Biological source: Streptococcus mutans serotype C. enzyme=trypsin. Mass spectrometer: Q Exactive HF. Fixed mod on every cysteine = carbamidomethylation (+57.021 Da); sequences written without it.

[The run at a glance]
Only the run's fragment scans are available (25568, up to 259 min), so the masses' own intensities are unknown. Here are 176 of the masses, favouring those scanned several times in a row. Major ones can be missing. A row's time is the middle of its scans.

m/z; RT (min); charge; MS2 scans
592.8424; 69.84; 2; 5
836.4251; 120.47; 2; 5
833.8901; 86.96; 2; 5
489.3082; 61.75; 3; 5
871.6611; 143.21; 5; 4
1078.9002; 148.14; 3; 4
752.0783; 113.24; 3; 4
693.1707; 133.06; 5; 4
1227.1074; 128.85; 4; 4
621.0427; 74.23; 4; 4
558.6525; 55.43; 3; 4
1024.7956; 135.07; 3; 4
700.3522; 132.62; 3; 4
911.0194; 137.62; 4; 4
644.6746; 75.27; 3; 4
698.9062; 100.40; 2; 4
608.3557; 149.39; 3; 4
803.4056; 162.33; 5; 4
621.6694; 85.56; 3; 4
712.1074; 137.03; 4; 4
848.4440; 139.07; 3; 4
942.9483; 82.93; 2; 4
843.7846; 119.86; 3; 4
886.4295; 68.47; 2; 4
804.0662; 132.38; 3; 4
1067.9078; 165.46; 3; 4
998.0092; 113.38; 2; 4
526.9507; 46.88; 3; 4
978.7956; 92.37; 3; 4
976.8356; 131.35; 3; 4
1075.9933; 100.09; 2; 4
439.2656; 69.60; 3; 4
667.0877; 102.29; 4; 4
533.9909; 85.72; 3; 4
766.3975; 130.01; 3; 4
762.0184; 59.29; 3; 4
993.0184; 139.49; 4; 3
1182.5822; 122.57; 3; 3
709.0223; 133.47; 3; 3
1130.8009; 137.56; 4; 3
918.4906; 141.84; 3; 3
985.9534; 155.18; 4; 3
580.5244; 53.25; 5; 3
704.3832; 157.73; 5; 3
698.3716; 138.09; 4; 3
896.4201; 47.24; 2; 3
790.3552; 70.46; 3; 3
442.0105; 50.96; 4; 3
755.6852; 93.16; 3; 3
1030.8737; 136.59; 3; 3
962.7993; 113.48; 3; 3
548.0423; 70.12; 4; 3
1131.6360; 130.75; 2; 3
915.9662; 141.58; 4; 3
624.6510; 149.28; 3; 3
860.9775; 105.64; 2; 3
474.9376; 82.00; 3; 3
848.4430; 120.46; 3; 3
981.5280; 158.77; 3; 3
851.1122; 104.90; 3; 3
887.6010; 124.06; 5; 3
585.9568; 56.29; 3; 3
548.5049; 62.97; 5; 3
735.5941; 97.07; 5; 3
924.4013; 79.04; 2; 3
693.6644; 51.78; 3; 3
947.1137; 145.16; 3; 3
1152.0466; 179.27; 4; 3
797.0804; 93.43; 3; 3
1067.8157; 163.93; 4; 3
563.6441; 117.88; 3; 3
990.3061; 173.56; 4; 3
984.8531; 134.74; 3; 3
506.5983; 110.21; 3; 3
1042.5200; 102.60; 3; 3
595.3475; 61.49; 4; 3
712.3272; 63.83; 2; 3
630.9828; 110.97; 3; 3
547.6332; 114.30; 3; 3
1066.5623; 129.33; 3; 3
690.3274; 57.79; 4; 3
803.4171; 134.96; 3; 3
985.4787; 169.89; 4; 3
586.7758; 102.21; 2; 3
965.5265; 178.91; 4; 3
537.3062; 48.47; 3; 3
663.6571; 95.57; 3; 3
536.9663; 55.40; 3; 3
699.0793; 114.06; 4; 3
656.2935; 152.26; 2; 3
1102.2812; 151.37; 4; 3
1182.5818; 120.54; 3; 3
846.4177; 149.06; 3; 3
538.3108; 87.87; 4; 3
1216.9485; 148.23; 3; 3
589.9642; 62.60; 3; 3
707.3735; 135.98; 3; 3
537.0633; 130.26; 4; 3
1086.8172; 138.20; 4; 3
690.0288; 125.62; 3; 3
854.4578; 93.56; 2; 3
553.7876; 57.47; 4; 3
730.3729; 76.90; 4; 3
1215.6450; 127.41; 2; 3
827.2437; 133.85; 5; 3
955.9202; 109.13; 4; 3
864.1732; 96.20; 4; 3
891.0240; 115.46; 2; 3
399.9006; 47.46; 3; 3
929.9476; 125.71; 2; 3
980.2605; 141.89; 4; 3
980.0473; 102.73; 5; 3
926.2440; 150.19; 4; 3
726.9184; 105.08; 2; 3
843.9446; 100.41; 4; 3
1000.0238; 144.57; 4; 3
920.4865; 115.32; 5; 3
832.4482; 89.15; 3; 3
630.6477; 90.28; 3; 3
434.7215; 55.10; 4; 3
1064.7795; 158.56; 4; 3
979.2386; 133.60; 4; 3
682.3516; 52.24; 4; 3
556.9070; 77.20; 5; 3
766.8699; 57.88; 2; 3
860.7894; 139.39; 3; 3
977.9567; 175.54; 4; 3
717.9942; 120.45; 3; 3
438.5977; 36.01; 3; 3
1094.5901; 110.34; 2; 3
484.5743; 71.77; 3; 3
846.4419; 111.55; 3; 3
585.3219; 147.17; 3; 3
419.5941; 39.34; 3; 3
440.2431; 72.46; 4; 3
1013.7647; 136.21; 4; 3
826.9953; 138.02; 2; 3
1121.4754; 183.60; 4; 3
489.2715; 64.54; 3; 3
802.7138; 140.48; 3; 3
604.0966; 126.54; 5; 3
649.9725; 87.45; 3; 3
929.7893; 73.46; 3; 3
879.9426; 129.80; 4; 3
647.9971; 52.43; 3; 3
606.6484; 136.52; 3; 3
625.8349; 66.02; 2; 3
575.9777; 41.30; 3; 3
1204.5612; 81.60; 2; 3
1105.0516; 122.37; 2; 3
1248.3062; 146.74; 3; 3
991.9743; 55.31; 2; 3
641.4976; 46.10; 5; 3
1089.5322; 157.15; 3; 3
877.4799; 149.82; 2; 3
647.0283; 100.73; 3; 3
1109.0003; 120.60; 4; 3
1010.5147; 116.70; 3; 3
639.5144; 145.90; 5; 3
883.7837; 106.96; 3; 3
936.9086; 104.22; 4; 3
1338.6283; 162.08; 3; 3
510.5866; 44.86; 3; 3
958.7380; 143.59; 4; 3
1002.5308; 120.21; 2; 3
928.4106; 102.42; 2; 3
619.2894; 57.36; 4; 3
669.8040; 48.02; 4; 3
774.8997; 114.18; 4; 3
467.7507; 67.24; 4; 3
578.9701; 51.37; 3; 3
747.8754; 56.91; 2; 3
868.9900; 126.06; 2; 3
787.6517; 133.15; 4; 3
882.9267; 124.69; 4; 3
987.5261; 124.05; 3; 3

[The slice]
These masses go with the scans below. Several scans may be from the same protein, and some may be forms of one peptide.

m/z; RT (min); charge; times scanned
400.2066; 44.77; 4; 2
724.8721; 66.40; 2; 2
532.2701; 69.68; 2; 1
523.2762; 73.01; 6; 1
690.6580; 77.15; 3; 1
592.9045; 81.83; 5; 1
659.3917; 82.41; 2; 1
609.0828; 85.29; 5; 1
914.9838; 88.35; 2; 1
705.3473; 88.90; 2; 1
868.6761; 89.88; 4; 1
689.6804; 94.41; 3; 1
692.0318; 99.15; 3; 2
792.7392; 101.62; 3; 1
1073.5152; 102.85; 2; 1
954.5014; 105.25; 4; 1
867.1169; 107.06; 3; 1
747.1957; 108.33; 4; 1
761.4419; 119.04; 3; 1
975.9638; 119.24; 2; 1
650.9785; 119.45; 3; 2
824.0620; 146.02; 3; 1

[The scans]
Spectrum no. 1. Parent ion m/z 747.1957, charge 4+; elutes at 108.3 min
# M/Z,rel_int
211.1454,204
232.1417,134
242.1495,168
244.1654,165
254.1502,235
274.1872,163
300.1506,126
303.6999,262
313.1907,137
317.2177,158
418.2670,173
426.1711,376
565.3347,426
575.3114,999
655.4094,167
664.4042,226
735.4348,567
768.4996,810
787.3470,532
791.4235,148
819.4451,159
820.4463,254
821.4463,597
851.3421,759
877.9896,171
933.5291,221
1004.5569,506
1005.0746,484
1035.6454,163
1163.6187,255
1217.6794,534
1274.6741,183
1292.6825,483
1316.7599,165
Peaks accounted for: 254.1502 (internal GPV), 317.2177 (y3+), 418.2670 (y4+), 565.3347 (y5+), 655.4094 (b6+), 664.4042 (y6+), 735.4348 (y7+), 768.4996 (b7+), 821.4463 (y16++), 877.9896 (y17++), 1004.5569 (y20++), 1035.6454 (b10+), 1217.6794 (y12+), 1316.7599 (y13+)
Ranked matches:
  IKNVVTLPLGPVISTHVGPNTLAVFTIGK, probability 90%
From: DegV family protein (IGS65_008460, A0AAX1K1S5)

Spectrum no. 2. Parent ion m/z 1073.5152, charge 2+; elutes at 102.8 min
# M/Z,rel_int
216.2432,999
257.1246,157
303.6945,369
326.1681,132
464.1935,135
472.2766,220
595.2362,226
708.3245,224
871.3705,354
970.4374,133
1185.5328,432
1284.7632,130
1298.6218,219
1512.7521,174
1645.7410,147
Peaks accounted for: 257.1246 (internal QQ), 464.1935 (y4+), 595.2362 (y5+), 708.3245 (y6+), 871.3705 (y7+), 970.4374 (y8+), 1185.5328 (y10+), 1298.6218 (y11+), 1512.7521 (y13+)
Ranked matches:
  VDQQYTLLSQVYIMDDSK, probability 90%
From: Elongation factor Ts (tsf, Q8DS12)

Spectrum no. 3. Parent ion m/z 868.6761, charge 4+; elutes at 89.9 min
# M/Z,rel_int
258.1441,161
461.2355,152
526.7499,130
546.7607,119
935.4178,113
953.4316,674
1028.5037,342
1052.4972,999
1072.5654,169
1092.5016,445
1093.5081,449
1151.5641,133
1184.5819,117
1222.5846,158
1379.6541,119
Peaks accounted for: 258.1441 (y2-H2O+), 461.2355 (y4+), 526.7499 (b11++), 935.4178 (b10-H2O+), 953.4316 (b10+), 1052.4972 (b11+), 1151.5641 (b12+), 1222.5846 (b13+)
Ranked matches:
  ATADVAHDTAVVAYANDSEAAENLKEQLLANEK, probability 60%
From: DegV family protein (IGS65_008460, A0AAX1K1S5), if the peptide is right

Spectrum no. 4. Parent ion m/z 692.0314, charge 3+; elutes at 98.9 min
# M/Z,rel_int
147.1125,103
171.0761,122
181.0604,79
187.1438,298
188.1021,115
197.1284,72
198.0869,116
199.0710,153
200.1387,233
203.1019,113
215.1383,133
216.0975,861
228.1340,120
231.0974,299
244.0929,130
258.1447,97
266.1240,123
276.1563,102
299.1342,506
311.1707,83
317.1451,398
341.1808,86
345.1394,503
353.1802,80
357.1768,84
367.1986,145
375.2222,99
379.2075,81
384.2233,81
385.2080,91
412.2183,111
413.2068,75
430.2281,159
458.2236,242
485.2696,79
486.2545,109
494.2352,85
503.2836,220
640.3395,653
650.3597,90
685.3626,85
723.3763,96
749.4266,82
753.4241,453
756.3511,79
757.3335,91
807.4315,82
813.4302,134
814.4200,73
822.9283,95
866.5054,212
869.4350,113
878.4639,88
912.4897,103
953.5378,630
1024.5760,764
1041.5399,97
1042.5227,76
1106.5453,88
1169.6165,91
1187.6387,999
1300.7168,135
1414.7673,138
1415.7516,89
Peaks accounted for: 147.1125 (y1+), 187.1438 (internal TI-CO), 188.1021 (a2+), 197.1284 (internal TI-H2O), 198.0869 (b2-H2O+), 199.0710 (b2-NH3+), 200.1387 (internal NI-CO), 203.1019 (internal TE-CO), 215.1383 (internal TI), 216.0975 (b2+), 228.1340 (internal NI), 231.0974 (internal TE), 244.0929 (internal EN), 258.1447 (y2-H2O+), 266.1240 (internal HQ), 276.1563 (y2+), 299.1342 (b3-H2O+), 317.1451 (b3+), 345.1394 (internal TEN), 357.1768 (internal ENI), 375.2222 (y3+), 379.2075 (internal IHQ), 412.2183 (b4-H2O+), 430.2281 (b4+), 458.2236 (internal ITEN), 485.2696 (y4-H2O+), 486.2545 (y4-NH3+), 494.2352 (internal HQVE), 503.2836 (y4+), 640.3395 (y5+), 753.4241 (y6+), 756.3511 (b7-H2O+), 757.3335 (b7-NH3+), 814.4200 (y14-NH3++), 822.9283 (y14++), 866.5054 (y7+), 869.4350 (b8-H2O+), 953.5378 (y8+), 1024.5760 (y9+), 1187.6387 (y10+), 1300.7168 (y11+), 1414.7673 (y12+)
Ranked matches:
  TNTITENIYASIIHQVEK, probability 99%
From: DNA protection during starvation protein (dps, Q9KWH3)

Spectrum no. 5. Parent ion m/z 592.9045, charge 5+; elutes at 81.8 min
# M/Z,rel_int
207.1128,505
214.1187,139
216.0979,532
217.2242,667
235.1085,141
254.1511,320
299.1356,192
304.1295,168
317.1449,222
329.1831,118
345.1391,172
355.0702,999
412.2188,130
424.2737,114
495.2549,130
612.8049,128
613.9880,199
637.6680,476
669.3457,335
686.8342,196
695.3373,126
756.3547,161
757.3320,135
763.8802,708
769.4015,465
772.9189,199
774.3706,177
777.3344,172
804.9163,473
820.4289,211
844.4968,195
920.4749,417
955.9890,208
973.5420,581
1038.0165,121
Peaks accounted for: 207.1128 (internal YA-CO), 216.0979 (b2+), 235.1085 (internal YA), 299.1356 (b3-H2O+), 317.1449 (b3+), 329.1831 (internal NTI), 345.1391 (internal TEN), 412.2188 (b4-H2O+), 613.9880 (y16+++), 637.6680 (y17+++), 686.8342 (y12-NH3++), 756.3547 (b7-H2O+), 757.3320 (b7-NH3+), 763.8802 (y13++), 774.3706 (b7+), 777.3344 (y7+), 820.4289 (y14++), 920.4749 (y16++), 955.9890 (y17++)
Ranked matches:
  TNTITENIYASIIHQVEKKENSGNEK, probability 90%
From: DNA protection during starvation protein (dps, Q9KWH3)

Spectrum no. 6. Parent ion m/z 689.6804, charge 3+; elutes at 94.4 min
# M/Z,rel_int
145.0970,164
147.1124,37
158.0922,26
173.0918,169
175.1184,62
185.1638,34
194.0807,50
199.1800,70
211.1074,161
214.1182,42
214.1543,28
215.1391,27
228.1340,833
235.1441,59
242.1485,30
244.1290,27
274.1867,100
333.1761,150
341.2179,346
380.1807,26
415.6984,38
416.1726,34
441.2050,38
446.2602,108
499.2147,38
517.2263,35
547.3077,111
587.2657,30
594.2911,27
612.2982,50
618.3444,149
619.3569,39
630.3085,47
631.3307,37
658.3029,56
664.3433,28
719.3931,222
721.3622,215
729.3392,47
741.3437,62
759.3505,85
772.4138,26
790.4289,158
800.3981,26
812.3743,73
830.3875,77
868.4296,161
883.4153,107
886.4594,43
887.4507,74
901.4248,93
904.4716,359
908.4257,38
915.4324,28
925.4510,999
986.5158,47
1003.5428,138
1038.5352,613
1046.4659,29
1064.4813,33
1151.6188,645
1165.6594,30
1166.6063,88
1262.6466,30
Peaks accounted for: 145.0970 (a2+), 147.1124 (y1+), 173.0918 (b2+), 244.1290 (b3+), 333.1761 (y3+), 416.1726 (b5+), 446.2602 (y4+), 499.2147 (b6-H2O+), 517.2263 (b6+), 547.3077 (y5+), 612.2982 (b7-H2O+), 618.3444 (y6+), 630.3085 (b7+), 719.3931 (y7+), 741.3437 (b8-H2O+), 759.3505 (b8+), 772.4138 (y8-H2O+), 790.4289 (y8+), 812.3743 (b9-H2O+), 830.3875 (b9+), 883.4153 (b10-H2O+), 886.4594 (y9-H2O+), 887.4507 (y9-NH3+), 901.4248 (b10+), 904.4716 (y9+), 986.5158 (y10-NH3+), 1003.5428 (y10+), 1064.4813 (b11+), 1166.6063 (y11+)
Ranked matches:
  TAAGDTLEAAYVNATATIGEK, probability 99%
From: Elongation factor Ts (tsf, Q8DS12)
Likely interfering peptide: VQLIGFGNFEVR, 2+, precursor 689.88. Ions: 175.1184 (y1+), 228.1340 (b2+), 274.1867 (y2+), 341.2179 (b3+), 664.3433 (y5+), 721.3622 (y6+), 868.4296 (y7+), 925.4510 (y8+), 1038.5352 (y9+), 1151.6188 (y10+)

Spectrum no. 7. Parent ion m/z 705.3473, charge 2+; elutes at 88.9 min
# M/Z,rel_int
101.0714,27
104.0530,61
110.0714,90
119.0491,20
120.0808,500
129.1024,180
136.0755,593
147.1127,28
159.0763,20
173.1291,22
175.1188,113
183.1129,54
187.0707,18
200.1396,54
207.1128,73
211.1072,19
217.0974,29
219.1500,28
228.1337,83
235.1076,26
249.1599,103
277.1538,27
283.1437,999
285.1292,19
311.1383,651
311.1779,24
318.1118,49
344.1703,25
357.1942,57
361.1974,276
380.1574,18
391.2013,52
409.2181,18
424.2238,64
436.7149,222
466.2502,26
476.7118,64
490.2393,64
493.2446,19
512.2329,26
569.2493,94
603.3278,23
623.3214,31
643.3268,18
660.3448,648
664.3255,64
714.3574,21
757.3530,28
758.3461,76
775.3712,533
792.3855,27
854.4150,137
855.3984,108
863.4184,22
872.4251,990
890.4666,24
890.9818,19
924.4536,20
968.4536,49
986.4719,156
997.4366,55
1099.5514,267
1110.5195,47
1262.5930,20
Peaks accounted for: 120.0808 (F immonium), 136.0755 (Y immonium), 175.1188 (y1+), 200.1396 (internal IN-CO), 228.1337 (internal IN), 249.1599 (internal YI-CO), 277.1538 (internal YI), 283.1437 (a2+), 311.1383 (b2+), 344.1703 (y2-NH3+), 361.1974 (y2+), 424.2238 (b3+), 436.7149 (y7++), 490.2393 (y3+), 512.2329 (internal PDGLE), 603.3278 (y4+), 660.3448 (y5+), 758.3461 (y6-NH3+), 775.3712 (y6+), 854.4150 (y7-H2O+), 855.3984 (y7-NH3+), 872.4251 (y7+), 968.4536 (y8-H2O+), 986.4719 (y8+), 1099.5514 (y9+)
Ranked matches:
  FYINPDGLEWR, probability 99%
From: Glycosyltransferase family 1 protein (IGS65_004000, A0AAX1K579)
Likely interfering peptide: HASICPASAQAFENLVKEAGAPEGSFK, 4+, precursor 704.85. Ions: 147.1127 (y1+), 409.2181 (b4+), 569.2493 (b5+), 664.3255 (y6+), 792.3855 (y8+), 863.4184 (y9+)

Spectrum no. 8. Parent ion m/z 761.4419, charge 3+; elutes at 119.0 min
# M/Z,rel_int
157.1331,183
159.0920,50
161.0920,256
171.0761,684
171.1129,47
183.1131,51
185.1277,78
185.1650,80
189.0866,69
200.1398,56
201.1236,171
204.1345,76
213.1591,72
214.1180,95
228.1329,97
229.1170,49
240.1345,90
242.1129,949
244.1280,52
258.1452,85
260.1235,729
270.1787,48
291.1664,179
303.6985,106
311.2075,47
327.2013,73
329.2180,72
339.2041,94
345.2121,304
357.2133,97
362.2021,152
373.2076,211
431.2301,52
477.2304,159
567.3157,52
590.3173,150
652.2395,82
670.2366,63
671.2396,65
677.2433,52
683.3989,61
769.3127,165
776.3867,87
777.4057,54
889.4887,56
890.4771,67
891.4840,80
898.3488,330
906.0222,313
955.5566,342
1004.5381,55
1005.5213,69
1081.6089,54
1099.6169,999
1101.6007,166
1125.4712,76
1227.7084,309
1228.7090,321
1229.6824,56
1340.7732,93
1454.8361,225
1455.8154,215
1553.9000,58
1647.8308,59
Peaks accounted for: 157.1331 (internal AI-CO), 159.0920 (W immonium), 161.0920 (a2+), 171.0761 (b2-H2O+), 183.1131 (internal SL-H2O), 185.1277 (internal AI), 185.1650 (internal IV-CO), 189.0866 (b2+), 200.1398 (internal NI-CO), 201.1236 (internal SL), 204.1345 (y2+), 213.1591 (internal IV), 214.1180 (internal VN), 228.1329 (internal NI), 229.1170 (internal LD), 240.1345 (internal GSL-H2O), 242.1129 (b3-H2O+), 244.1280 (internal VGS), 258.1452 (internal GSL), 260.1235 (b3+), 270.1787 (internal IVG), 291.1664 (y3+), 327.2013 (internal LVN), 345.2121 (a4+), 357.2133 (internal IVGS), 362.2021 (y4+), 373.2076 (b4+), 477.2304 (y5+), 590.3173 (y6+), 776.3867 (y7+), 906.0222 (y17++), 955.5566 (y18++), 1081.6089 (y10-H2O+), 1099.6169 (y10+), 1227.7084 (y11+), 1228.7090 (y11+ M+1), 1454.8361 (y13+), 1553.9000 (y14+)
Ranked matches:
  TSAIVGSLVNIKPLLWLDASGK, probability 99%
From: DegV family protein (IGS65_008460, A0AAX1K1S5)

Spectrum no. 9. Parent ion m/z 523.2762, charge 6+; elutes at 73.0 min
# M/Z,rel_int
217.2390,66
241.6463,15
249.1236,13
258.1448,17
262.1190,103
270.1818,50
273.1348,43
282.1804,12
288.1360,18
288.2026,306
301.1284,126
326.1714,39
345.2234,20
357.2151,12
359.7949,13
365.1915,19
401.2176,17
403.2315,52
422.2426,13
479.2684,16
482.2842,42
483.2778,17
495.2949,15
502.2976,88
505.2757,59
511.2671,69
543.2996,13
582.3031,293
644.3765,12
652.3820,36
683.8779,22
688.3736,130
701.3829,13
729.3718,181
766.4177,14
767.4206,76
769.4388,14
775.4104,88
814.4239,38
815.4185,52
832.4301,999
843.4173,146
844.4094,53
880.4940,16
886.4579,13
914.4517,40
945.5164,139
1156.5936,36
Peaks accounted for: nothing assigned
Ranked matches: unidentified
Several fragments fit a peptide of similar m/z: VLGSWVDLR, 2+, precursor 522.80. Ions: 270.1818 (b3+), 288.2026 (y2+), 357.2151 (b4+), 403.2315 (y3+), 502.2976 (y4+), 688.3736 (y5+), 775.4104 (y6+), 832.4301 (y7+), 945.5164 (y8+)

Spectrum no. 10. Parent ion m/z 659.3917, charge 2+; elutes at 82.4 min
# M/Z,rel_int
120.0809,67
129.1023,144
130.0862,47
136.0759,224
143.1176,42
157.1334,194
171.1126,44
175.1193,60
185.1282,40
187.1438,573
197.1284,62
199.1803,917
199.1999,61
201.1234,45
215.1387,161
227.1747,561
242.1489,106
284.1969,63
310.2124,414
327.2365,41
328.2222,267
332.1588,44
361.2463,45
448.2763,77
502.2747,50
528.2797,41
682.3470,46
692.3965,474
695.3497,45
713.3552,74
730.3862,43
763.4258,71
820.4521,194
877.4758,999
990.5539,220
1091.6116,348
Peaks accounted for: 120.0809 (F immonium), 129.1023 (y1-H2O+), 130.0862 (y1-NH3+), 143.1176 (internal IG-CO), 171.1126 (internal IG), 187.1438 (internal IT-CO), 197.1284 (internal IT-H2O), 199.1803 (a2+), 215.1387 (internal IT), 227.1747 (b2+), 310.2124 (b3-H2O+), 328.2222 (b3+), 332.1588 (internal PFS), 361.2463 (y3+), 448.2763 (y4+), 692.3965 (y6+), 763.4258 (y7+), 820.4521 (y8+), 877.4758 (y9+), 990.5539 (y10+), 1091.6116 (y11+)
Ranked matches:
  LITIGGAPFSTLK, probability 99%
From: DNA protection during starvation protein (dps, Q9KWH3)

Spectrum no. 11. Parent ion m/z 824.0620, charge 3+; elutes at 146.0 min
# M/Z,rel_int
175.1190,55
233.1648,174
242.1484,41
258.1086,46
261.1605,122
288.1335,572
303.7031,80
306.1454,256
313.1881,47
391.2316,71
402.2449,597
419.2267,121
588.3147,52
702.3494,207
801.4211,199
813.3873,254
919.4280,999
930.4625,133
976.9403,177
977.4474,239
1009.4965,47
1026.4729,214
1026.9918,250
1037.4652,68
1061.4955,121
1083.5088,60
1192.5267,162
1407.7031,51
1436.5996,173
Peaks accounted for: nothing assigned
Ranked matches: unidentified

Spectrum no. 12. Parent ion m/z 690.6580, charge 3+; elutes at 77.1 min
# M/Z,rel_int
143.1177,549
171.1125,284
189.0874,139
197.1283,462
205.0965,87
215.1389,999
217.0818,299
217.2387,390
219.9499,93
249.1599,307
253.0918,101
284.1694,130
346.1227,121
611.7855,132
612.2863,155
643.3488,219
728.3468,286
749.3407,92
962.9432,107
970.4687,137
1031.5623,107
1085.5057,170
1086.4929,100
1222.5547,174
Peaks accounted for: 215.1389 (a2+), 284.1694 (y2+), 346.1227 (internal SEE), 611.7855 (y10++), 612.2863 (y10++ M+1), 728.3468 (y6+), 970.4687 (y8+), 1085.5057 (y9+), 1222.5547 (y10+)
Ranked matches:
  ELSEEFIHDELAQMNHK, probability 90%
From: Elongation factor Ts (tsf, Q8DS12)

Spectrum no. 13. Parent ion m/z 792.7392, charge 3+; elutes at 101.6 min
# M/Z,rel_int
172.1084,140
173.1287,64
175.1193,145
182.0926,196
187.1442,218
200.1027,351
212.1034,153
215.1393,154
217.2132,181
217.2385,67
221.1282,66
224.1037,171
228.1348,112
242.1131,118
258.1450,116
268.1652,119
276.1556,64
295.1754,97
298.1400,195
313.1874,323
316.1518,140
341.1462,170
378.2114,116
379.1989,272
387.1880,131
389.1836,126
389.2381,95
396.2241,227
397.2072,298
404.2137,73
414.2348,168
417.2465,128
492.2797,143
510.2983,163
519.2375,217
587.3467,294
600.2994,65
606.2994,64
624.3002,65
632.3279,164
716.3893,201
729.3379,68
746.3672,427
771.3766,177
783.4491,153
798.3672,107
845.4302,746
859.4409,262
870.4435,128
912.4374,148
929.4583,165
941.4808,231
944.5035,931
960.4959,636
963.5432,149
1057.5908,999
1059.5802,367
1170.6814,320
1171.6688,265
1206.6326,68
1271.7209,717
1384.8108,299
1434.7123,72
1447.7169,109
Peaks accounted for: 224.1037 (internal PGS-H2O), 242.1131 (internal PGS), 258.1450 (y2-H2O+), 268.1652 (internal LPG), 276.1556 (y2+), 298.1400 (b3-H2O+), 316.1518 (b3+), 387.1880 (y3-NH3+), 389.1836 (internal PGSF), 397.2072 (b4-H2O+), 404.2137 (y3+), 519.2375 (y4+), 600.2994 (b6+), 632.3279 (y5+), 729.3379 (y6-NH3+), 746.3672 (y6+), 798.3672 (b8-H2O+), 845.4302 (y15++), 859.4409 (y7+), 912.4374 (b9-NH3+), 929.4583 (b9+), 960.4959 (y8+), 1059.5802 (y9+), 1206.6326 (y10+), 1447.7169 (y13+)
Ranked matches:
  VDTVNASELPGSFVTINLDQEK, probability 99%
From: Cell division protein DivIB (ftsQ, Q8DVE1)
Likely interfering peptide: HGQSITFVAPNEMGYLQIIEK, 3+, precursor 792.41. Ions: 389.2381 (y3+), 771.3766 (b7+), 870.4435 (b8+), 941.4808 (b9+)

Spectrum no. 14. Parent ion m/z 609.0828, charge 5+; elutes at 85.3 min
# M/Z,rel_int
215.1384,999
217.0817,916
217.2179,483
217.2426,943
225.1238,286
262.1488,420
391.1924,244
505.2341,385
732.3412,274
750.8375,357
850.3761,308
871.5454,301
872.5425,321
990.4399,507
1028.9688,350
Peaks accounted for: 215.1384 (a2+), 217.0817 (internal SE), 225.1238 (b2-H2O+), 262.1488 (y2+), 391.1924 (y3+), 505.2341 (y4+), 750.8375 (y12++), 850.3761 (y14++), 990.4399 (y8+), 1028.9688 (y17++)
Ranked matches:
  ELSEEFIHDELAQMNHKIEQDNESR, probability 90%
From: Elongation factor Ts (tsf, Q8DS12)

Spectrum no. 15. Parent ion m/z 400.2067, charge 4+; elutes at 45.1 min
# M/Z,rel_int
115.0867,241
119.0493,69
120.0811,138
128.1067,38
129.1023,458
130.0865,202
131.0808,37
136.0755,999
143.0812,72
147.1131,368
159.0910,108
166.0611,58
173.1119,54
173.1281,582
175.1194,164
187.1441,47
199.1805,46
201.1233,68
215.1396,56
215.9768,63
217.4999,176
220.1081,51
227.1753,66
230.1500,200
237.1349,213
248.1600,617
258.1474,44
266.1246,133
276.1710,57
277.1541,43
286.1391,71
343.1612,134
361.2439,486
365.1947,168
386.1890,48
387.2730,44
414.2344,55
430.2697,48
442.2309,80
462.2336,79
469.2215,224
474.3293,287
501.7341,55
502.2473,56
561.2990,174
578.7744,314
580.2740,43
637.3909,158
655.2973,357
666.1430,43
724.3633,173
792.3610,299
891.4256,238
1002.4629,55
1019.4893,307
Peaks accounted for: 115.0867 (a2+), 136.0755 (Y immonium), 143.0812 (b2+), 159.0910 (W immonium), 175.1194 (y1+), 365.1947 (internal VHQ), 386.1890 (y8+++), 469.2215 (y3+), 501.7341 (y7-NH3++), 502.2473 (internal HQVH), 578.7744 (y8++), 655.2973 (y4+), 792.3610 (y5+), 891.4256 (y6+), 1002.4629 (y7-NH3+), 1019.4893 (y7+)
Ranked matches:
  AASIVHQVHWYMR, probability 99%
From: DNA protection during starvation protein (dps, Q9KWH3)
Likely interfering peptide: FKGEVYILTK, 3+, precursor 399.90. Ions: 147.1131 (y1+), 248.1600 (y2+), 276.1710 (b2+), 361.2439 (y3+), 462.2336 (b4+), 474.3293 (y4+), 561.2990 (b5+), 637.3909 (y5+), 724.3633 (b6+)

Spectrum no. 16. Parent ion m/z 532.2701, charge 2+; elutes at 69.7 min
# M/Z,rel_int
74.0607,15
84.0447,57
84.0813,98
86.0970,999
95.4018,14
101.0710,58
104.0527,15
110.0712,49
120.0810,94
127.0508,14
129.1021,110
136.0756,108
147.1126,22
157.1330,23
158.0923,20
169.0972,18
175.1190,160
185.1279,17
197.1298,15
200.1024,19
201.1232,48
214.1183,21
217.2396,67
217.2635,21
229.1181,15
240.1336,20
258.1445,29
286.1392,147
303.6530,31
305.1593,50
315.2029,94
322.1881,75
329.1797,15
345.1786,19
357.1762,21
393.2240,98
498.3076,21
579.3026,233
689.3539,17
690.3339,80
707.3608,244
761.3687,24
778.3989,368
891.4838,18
Peaks accounted for: 84.0447 (Q-NH3 immonium), 86.0970 (L/I immonium), 101.0710 (Q immonium), 120.0810 (F immonium), 157.1330 (internal IA-CO), 158.0923 (y1-NH3+), 175.1190 (y1+), 185.1279 (internal IA), 200.1024 (internal AQ), 201.1232 (internal DI-CO), 229.1181 (internal DI), 258.1445 (a3+), 286.1392 (b3+), 305.1593 (y2-NH3+), 322.1881 (y2+), 329.1797 (a4+), 357.1762 (b4+), 393.2240 (y3+), 579.3026 (y4+), 690.3339 (y5-NH3+), 707.3608 (y5+), 761.3687 (y6-NH3+), 778.3989 (y6+), 891.4838 (y7+)
Ranked matches:
  GDIAQWAFR, probability 99%
From: Glucosyltransferase (SMU_835, Q8DUR8)

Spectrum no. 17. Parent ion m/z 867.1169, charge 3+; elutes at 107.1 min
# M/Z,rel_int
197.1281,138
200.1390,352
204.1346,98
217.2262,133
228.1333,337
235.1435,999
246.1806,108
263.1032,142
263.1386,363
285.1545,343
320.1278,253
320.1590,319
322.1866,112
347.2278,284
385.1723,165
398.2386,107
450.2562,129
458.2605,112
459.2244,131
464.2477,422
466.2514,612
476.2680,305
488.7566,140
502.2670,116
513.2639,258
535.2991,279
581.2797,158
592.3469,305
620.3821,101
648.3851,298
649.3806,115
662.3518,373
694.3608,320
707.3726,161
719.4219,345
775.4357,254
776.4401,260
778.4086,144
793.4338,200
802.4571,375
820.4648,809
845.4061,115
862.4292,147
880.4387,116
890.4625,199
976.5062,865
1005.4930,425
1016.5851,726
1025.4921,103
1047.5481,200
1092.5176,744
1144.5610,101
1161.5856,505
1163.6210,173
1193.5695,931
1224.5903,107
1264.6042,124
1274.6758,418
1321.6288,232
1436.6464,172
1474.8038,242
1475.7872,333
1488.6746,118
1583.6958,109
Peaks accounted for: nothing assigned
Ranked matches: not identified
Several fragments fit a peptide of similar m/z: YVGLNLSDYVSIINAPTADKPYGK, 3+, precursor 866.79. Ions: 204.1346 (y2+), 263.1386 (b2+), 320.1590 (b3+), 464.2477 (y4+), 592.3469 (y5+), 707.3726 (y6+), 778.4086 (y7+), 862.4292 (b8+), 976.5062 (y9+), 1025.4921 (b9+), 1047.5481 (y10+), 1161.5856 (y11+), 1274.6758 (y12+)

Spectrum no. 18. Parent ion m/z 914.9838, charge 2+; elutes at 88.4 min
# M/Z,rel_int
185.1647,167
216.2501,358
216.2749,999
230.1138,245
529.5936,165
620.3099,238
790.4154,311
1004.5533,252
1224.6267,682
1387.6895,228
Peaks accounted for: 185.1647 (a2+), 230.1138 (internal TQ), 620.3099 (y5+), 790.4154 (y7+), 1004.5533 (y9+), 1224.6267 (y11+), 1387.6895 (y12+)
Ranked matches:
  LVTQYGYTLGISPNFR, probability 90%
From: ATP-dependent helicase/nuclease subunit A (addA, Q8DT76)

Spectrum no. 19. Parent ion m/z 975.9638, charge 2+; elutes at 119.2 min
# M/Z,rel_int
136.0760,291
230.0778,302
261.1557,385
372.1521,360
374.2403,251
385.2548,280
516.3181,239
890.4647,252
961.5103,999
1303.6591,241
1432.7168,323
Peaks accounted for: 230.0778 (internal ND), 261.1557 (y2+), 372.1521 (b4+), 374.2403 (y3+), 516.3181 (y5+), 890.4647 (y9+), 961.5103 (y10+), 1303.6591 (y13+), 1432.7168 (y14+)
Ranked matches:
  AANDFENEVAATMAAALNK, probability 90%
From: Elongation factor Ts (tsf, Q8DS12)

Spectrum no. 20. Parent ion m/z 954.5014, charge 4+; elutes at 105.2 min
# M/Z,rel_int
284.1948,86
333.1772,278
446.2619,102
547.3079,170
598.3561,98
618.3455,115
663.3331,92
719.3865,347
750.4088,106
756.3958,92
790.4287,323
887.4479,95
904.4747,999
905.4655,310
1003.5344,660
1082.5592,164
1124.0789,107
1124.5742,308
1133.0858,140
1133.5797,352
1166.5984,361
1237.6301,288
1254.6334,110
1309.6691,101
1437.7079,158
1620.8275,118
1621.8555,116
Against scan 6, the neutral mass is about 1747.96 Da heavier. The peaks in common include that scan's y4+, y5+, y6+, y7+, y8+, y9+, y10+ and y11+.
Peaks accounted for: 284.1948 (b3+), 333.1772 (y3+), 446.2619 (y4+), 547.3079 (y5+), 598.3561 (b6+), 618.3455 (y6+), 719.3865 (y7+), 790.4287 (y8+), 887.4479 (y9-NH3+), 904.4747 (y9+), 1003.5344 (y10+), 1082.5592 (b22++), 1124.0789 (b23-H2O++), 1124.5742 (b23-NH3++), 1133.0858 (b23++), 1133.5797 (b23++ M+1), 1166.5984 (y11+), 1237.6301 (y12+), 1437.7079 (y14+), 1620.8275 (b16+)
Ranked matches:
  VIAEGKPANNEEALALKTAAGDTLEAAYVNATATIGEK, probability 90%
From: Elongation factor Ts (tsf, Q8DS12)

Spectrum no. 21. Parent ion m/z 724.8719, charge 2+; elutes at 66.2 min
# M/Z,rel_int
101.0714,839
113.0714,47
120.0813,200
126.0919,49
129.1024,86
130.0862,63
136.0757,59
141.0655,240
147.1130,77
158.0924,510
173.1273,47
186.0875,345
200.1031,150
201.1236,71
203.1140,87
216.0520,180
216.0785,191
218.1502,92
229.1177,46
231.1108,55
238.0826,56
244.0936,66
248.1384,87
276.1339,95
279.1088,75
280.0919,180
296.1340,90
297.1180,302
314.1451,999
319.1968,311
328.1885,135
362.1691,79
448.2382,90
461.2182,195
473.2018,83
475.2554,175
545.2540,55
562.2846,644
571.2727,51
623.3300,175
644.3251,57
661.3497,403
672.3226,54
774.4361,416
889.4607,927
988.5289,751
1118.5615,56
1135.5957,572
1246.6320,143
Peaks accounted for: 101.0714 (Q immonium), 120.0813 (F immonium), 129.1024 (y1-H2O+), 130.0862 (y1-NH3+), 147.1130 (y1+), 158.0924 (a2+), 186.0875 (b2+), 200.1031 (internal AQ), 201.1236 (y2-NH3+), 218.1502 (y2+), 229.1177 (internal DL), 244.0936 (internal NE), 248.1384 (internal QF-CO), 276.1339 (internal QF), 296.1340 (b3-H2O+), 297.1180 (b3-NH3+), 314.1451 (b3+), 319.1968 (y3+), 328.1885 (internal VDL), 362.1691 (internal FVD), 448.2382 (y4+), 461.2182 (b4+), 475.2554 (internal FVDL), 545.2540 (y5-NH3+), 562.2846 (y5+), 623.3300 (y11-H2O++), 644.3251 (y6-NH3+), 661.3497 (y6+), 774.4361 (y7+), 889.4607 (y8+), 988.5289 (y9+), 1118.5615 (y10-NH3+), 1135.5957 (y10+), 1246.6320 (y11-NH3+)
Ranked matches:
  NAQFVDLVNETAK, probability 99%
From: Elongation factor Ts (tsf, Q8DS12)

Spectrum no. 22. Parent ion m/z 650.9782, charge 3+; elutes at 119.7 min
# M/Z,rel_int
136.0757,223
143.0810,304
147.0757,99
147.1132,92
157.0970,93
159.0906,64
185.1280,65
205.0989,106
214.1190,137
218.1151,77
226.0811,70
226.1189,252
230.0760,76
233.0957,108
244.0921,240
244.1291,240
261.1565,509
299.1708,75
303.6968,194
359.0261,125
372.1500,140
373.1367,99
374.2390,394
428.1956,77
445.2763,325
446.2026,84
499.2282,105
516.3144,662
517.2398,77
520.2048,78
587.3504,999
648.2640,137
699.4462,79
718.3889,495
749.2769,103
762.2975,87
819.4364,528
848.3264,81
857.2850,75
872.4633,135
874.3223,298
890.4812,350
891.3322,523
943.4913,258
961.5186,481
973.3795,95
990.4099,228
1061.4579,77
Same neutral mass as scan 19, at another charge and at about the same time. Shared peaks include scan 19's b4+, y2+, y3+, y5+, y9+ and y10+.
Peaks accounted for: 143.0810 (b2+), 147.1132 (y1+), 185.1280 (internal AL), 205.0989 (internal TM-CO), 214.1190 (internal AAA), 226.0811 (internal EN-H2O), 230.0760 (internal ND), 233.0957 (internal TM), 244.0921 (internal EN), 244.1291 (y2-NH3+), 261.1565 (y2+), 299.1708 (internal ALN), 372.1500 (b4+), 373.1367 (internal ENE), 374.2390 (y3+), 445.2763 (y4+), 516.3144 (y5+), 520.2048 (internal FENE), 587.3504 (y6+), 648.2640 (b6+), 718.3889 (y7+), 762.2975 (b7+), 819.4364 (y8+), 872.4633 (y9-H2O+), 874.3223 (b8-NH3+), 890.4812 (y9+), 891.3322 (b8+), 943.4913 (y10-H2O+), 961.5186 (y10+), 973.3795 (b9-NH3+), 990.4099 (b9+), 1061.4579 (b10+)
Ranked matches:
  AANDFENEVAATMAAALNK, probability 99%
From: Elongation factor Ts (tsf, Q8DS12)

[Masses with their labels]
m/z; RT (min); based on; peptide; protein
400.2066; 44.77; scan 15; AASIVHQVHWYMR; dps
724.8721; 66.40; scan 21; NAQFVDLVNETAK; tsf
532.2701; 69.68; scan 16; GDIAQWAFR; Glucosyltransferase (Q8DUR8)
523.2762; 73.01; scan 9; no label; -
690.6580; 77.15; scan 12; ELSEEFIHDELAQMNHK; tsf
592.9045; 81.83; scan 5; TNTITENIYASIIHQVEKKENSGNEK; dps
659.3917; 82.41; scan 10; LITIGGAPFSTLK; dps
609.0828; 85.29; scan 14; ELSEEFIHDELAQMNHKIEQDNESR; tsf
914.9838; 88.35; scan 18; LVTQYGYTLGISPNFR; addA
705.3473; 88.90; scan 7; FYINPDGLEWR; Glycosyltransferase family 1 protein (A0AAX1K579)
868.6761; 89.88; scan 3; ATADVAHDTAVVAYANDSEAAENLKEQLLANEK (uncertain); DegV family protein (A0AAX1K1S5), if the peptide is right
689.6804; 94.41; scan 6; TAAGDTLEAAYVNATATIGEK; tsf
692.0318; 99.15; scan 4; TNTITENIYASIIHQVEK; dps
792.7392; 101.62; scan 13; VDTVNASELPGSFVTINLDQEK; ftsQ
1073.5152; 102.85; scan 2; VDQQYTLLSQVYIMDDSK; tsf
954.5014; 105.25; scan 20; VIAEGKPANNEEALALKTAAGDTLEAAYVNATATIGEK; tsf
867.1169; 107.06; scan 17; no label; -
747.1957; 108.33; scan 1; IKNVVTLPLGPVISTHVGPNTLAVFTIGK; DegV family protein (A0AAX1K1S5)
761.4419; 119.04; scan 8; TSAIVGSLVNIKPLLWLDASGK; DegV family protein (A0AAX1K1S5)
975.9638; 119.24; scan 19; AANDFENEVAATMAAALNK; tsf
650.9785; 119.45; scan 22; AANDFENEVAATMAAALNK; tsf
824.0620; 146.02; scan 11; no label; -

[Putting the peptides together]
- Scans 1 and 8: 2 peptides of DegV family protein (IGS65_008460, A0AAX1K1S5). These scans cover residues 180-201 and 255-283 of its 286 residues. Scan 3 may belong here too.
- Scans 2, 6, 12, 14, 19, 20, 21 and 22: 7 peptides of Elongation factor Ts (tsf, Q8DS12). These scans cover residues 86-136, 198-222, 285-302 and 330-348 of its 348 residues.
- Scans 4, 5, 10 and 15: 4 peptides of DNA protection during starvation protein (dps, Q9KWH3). These scans cover residues 2-27, 42-54 and 83-95 of its 175 residues.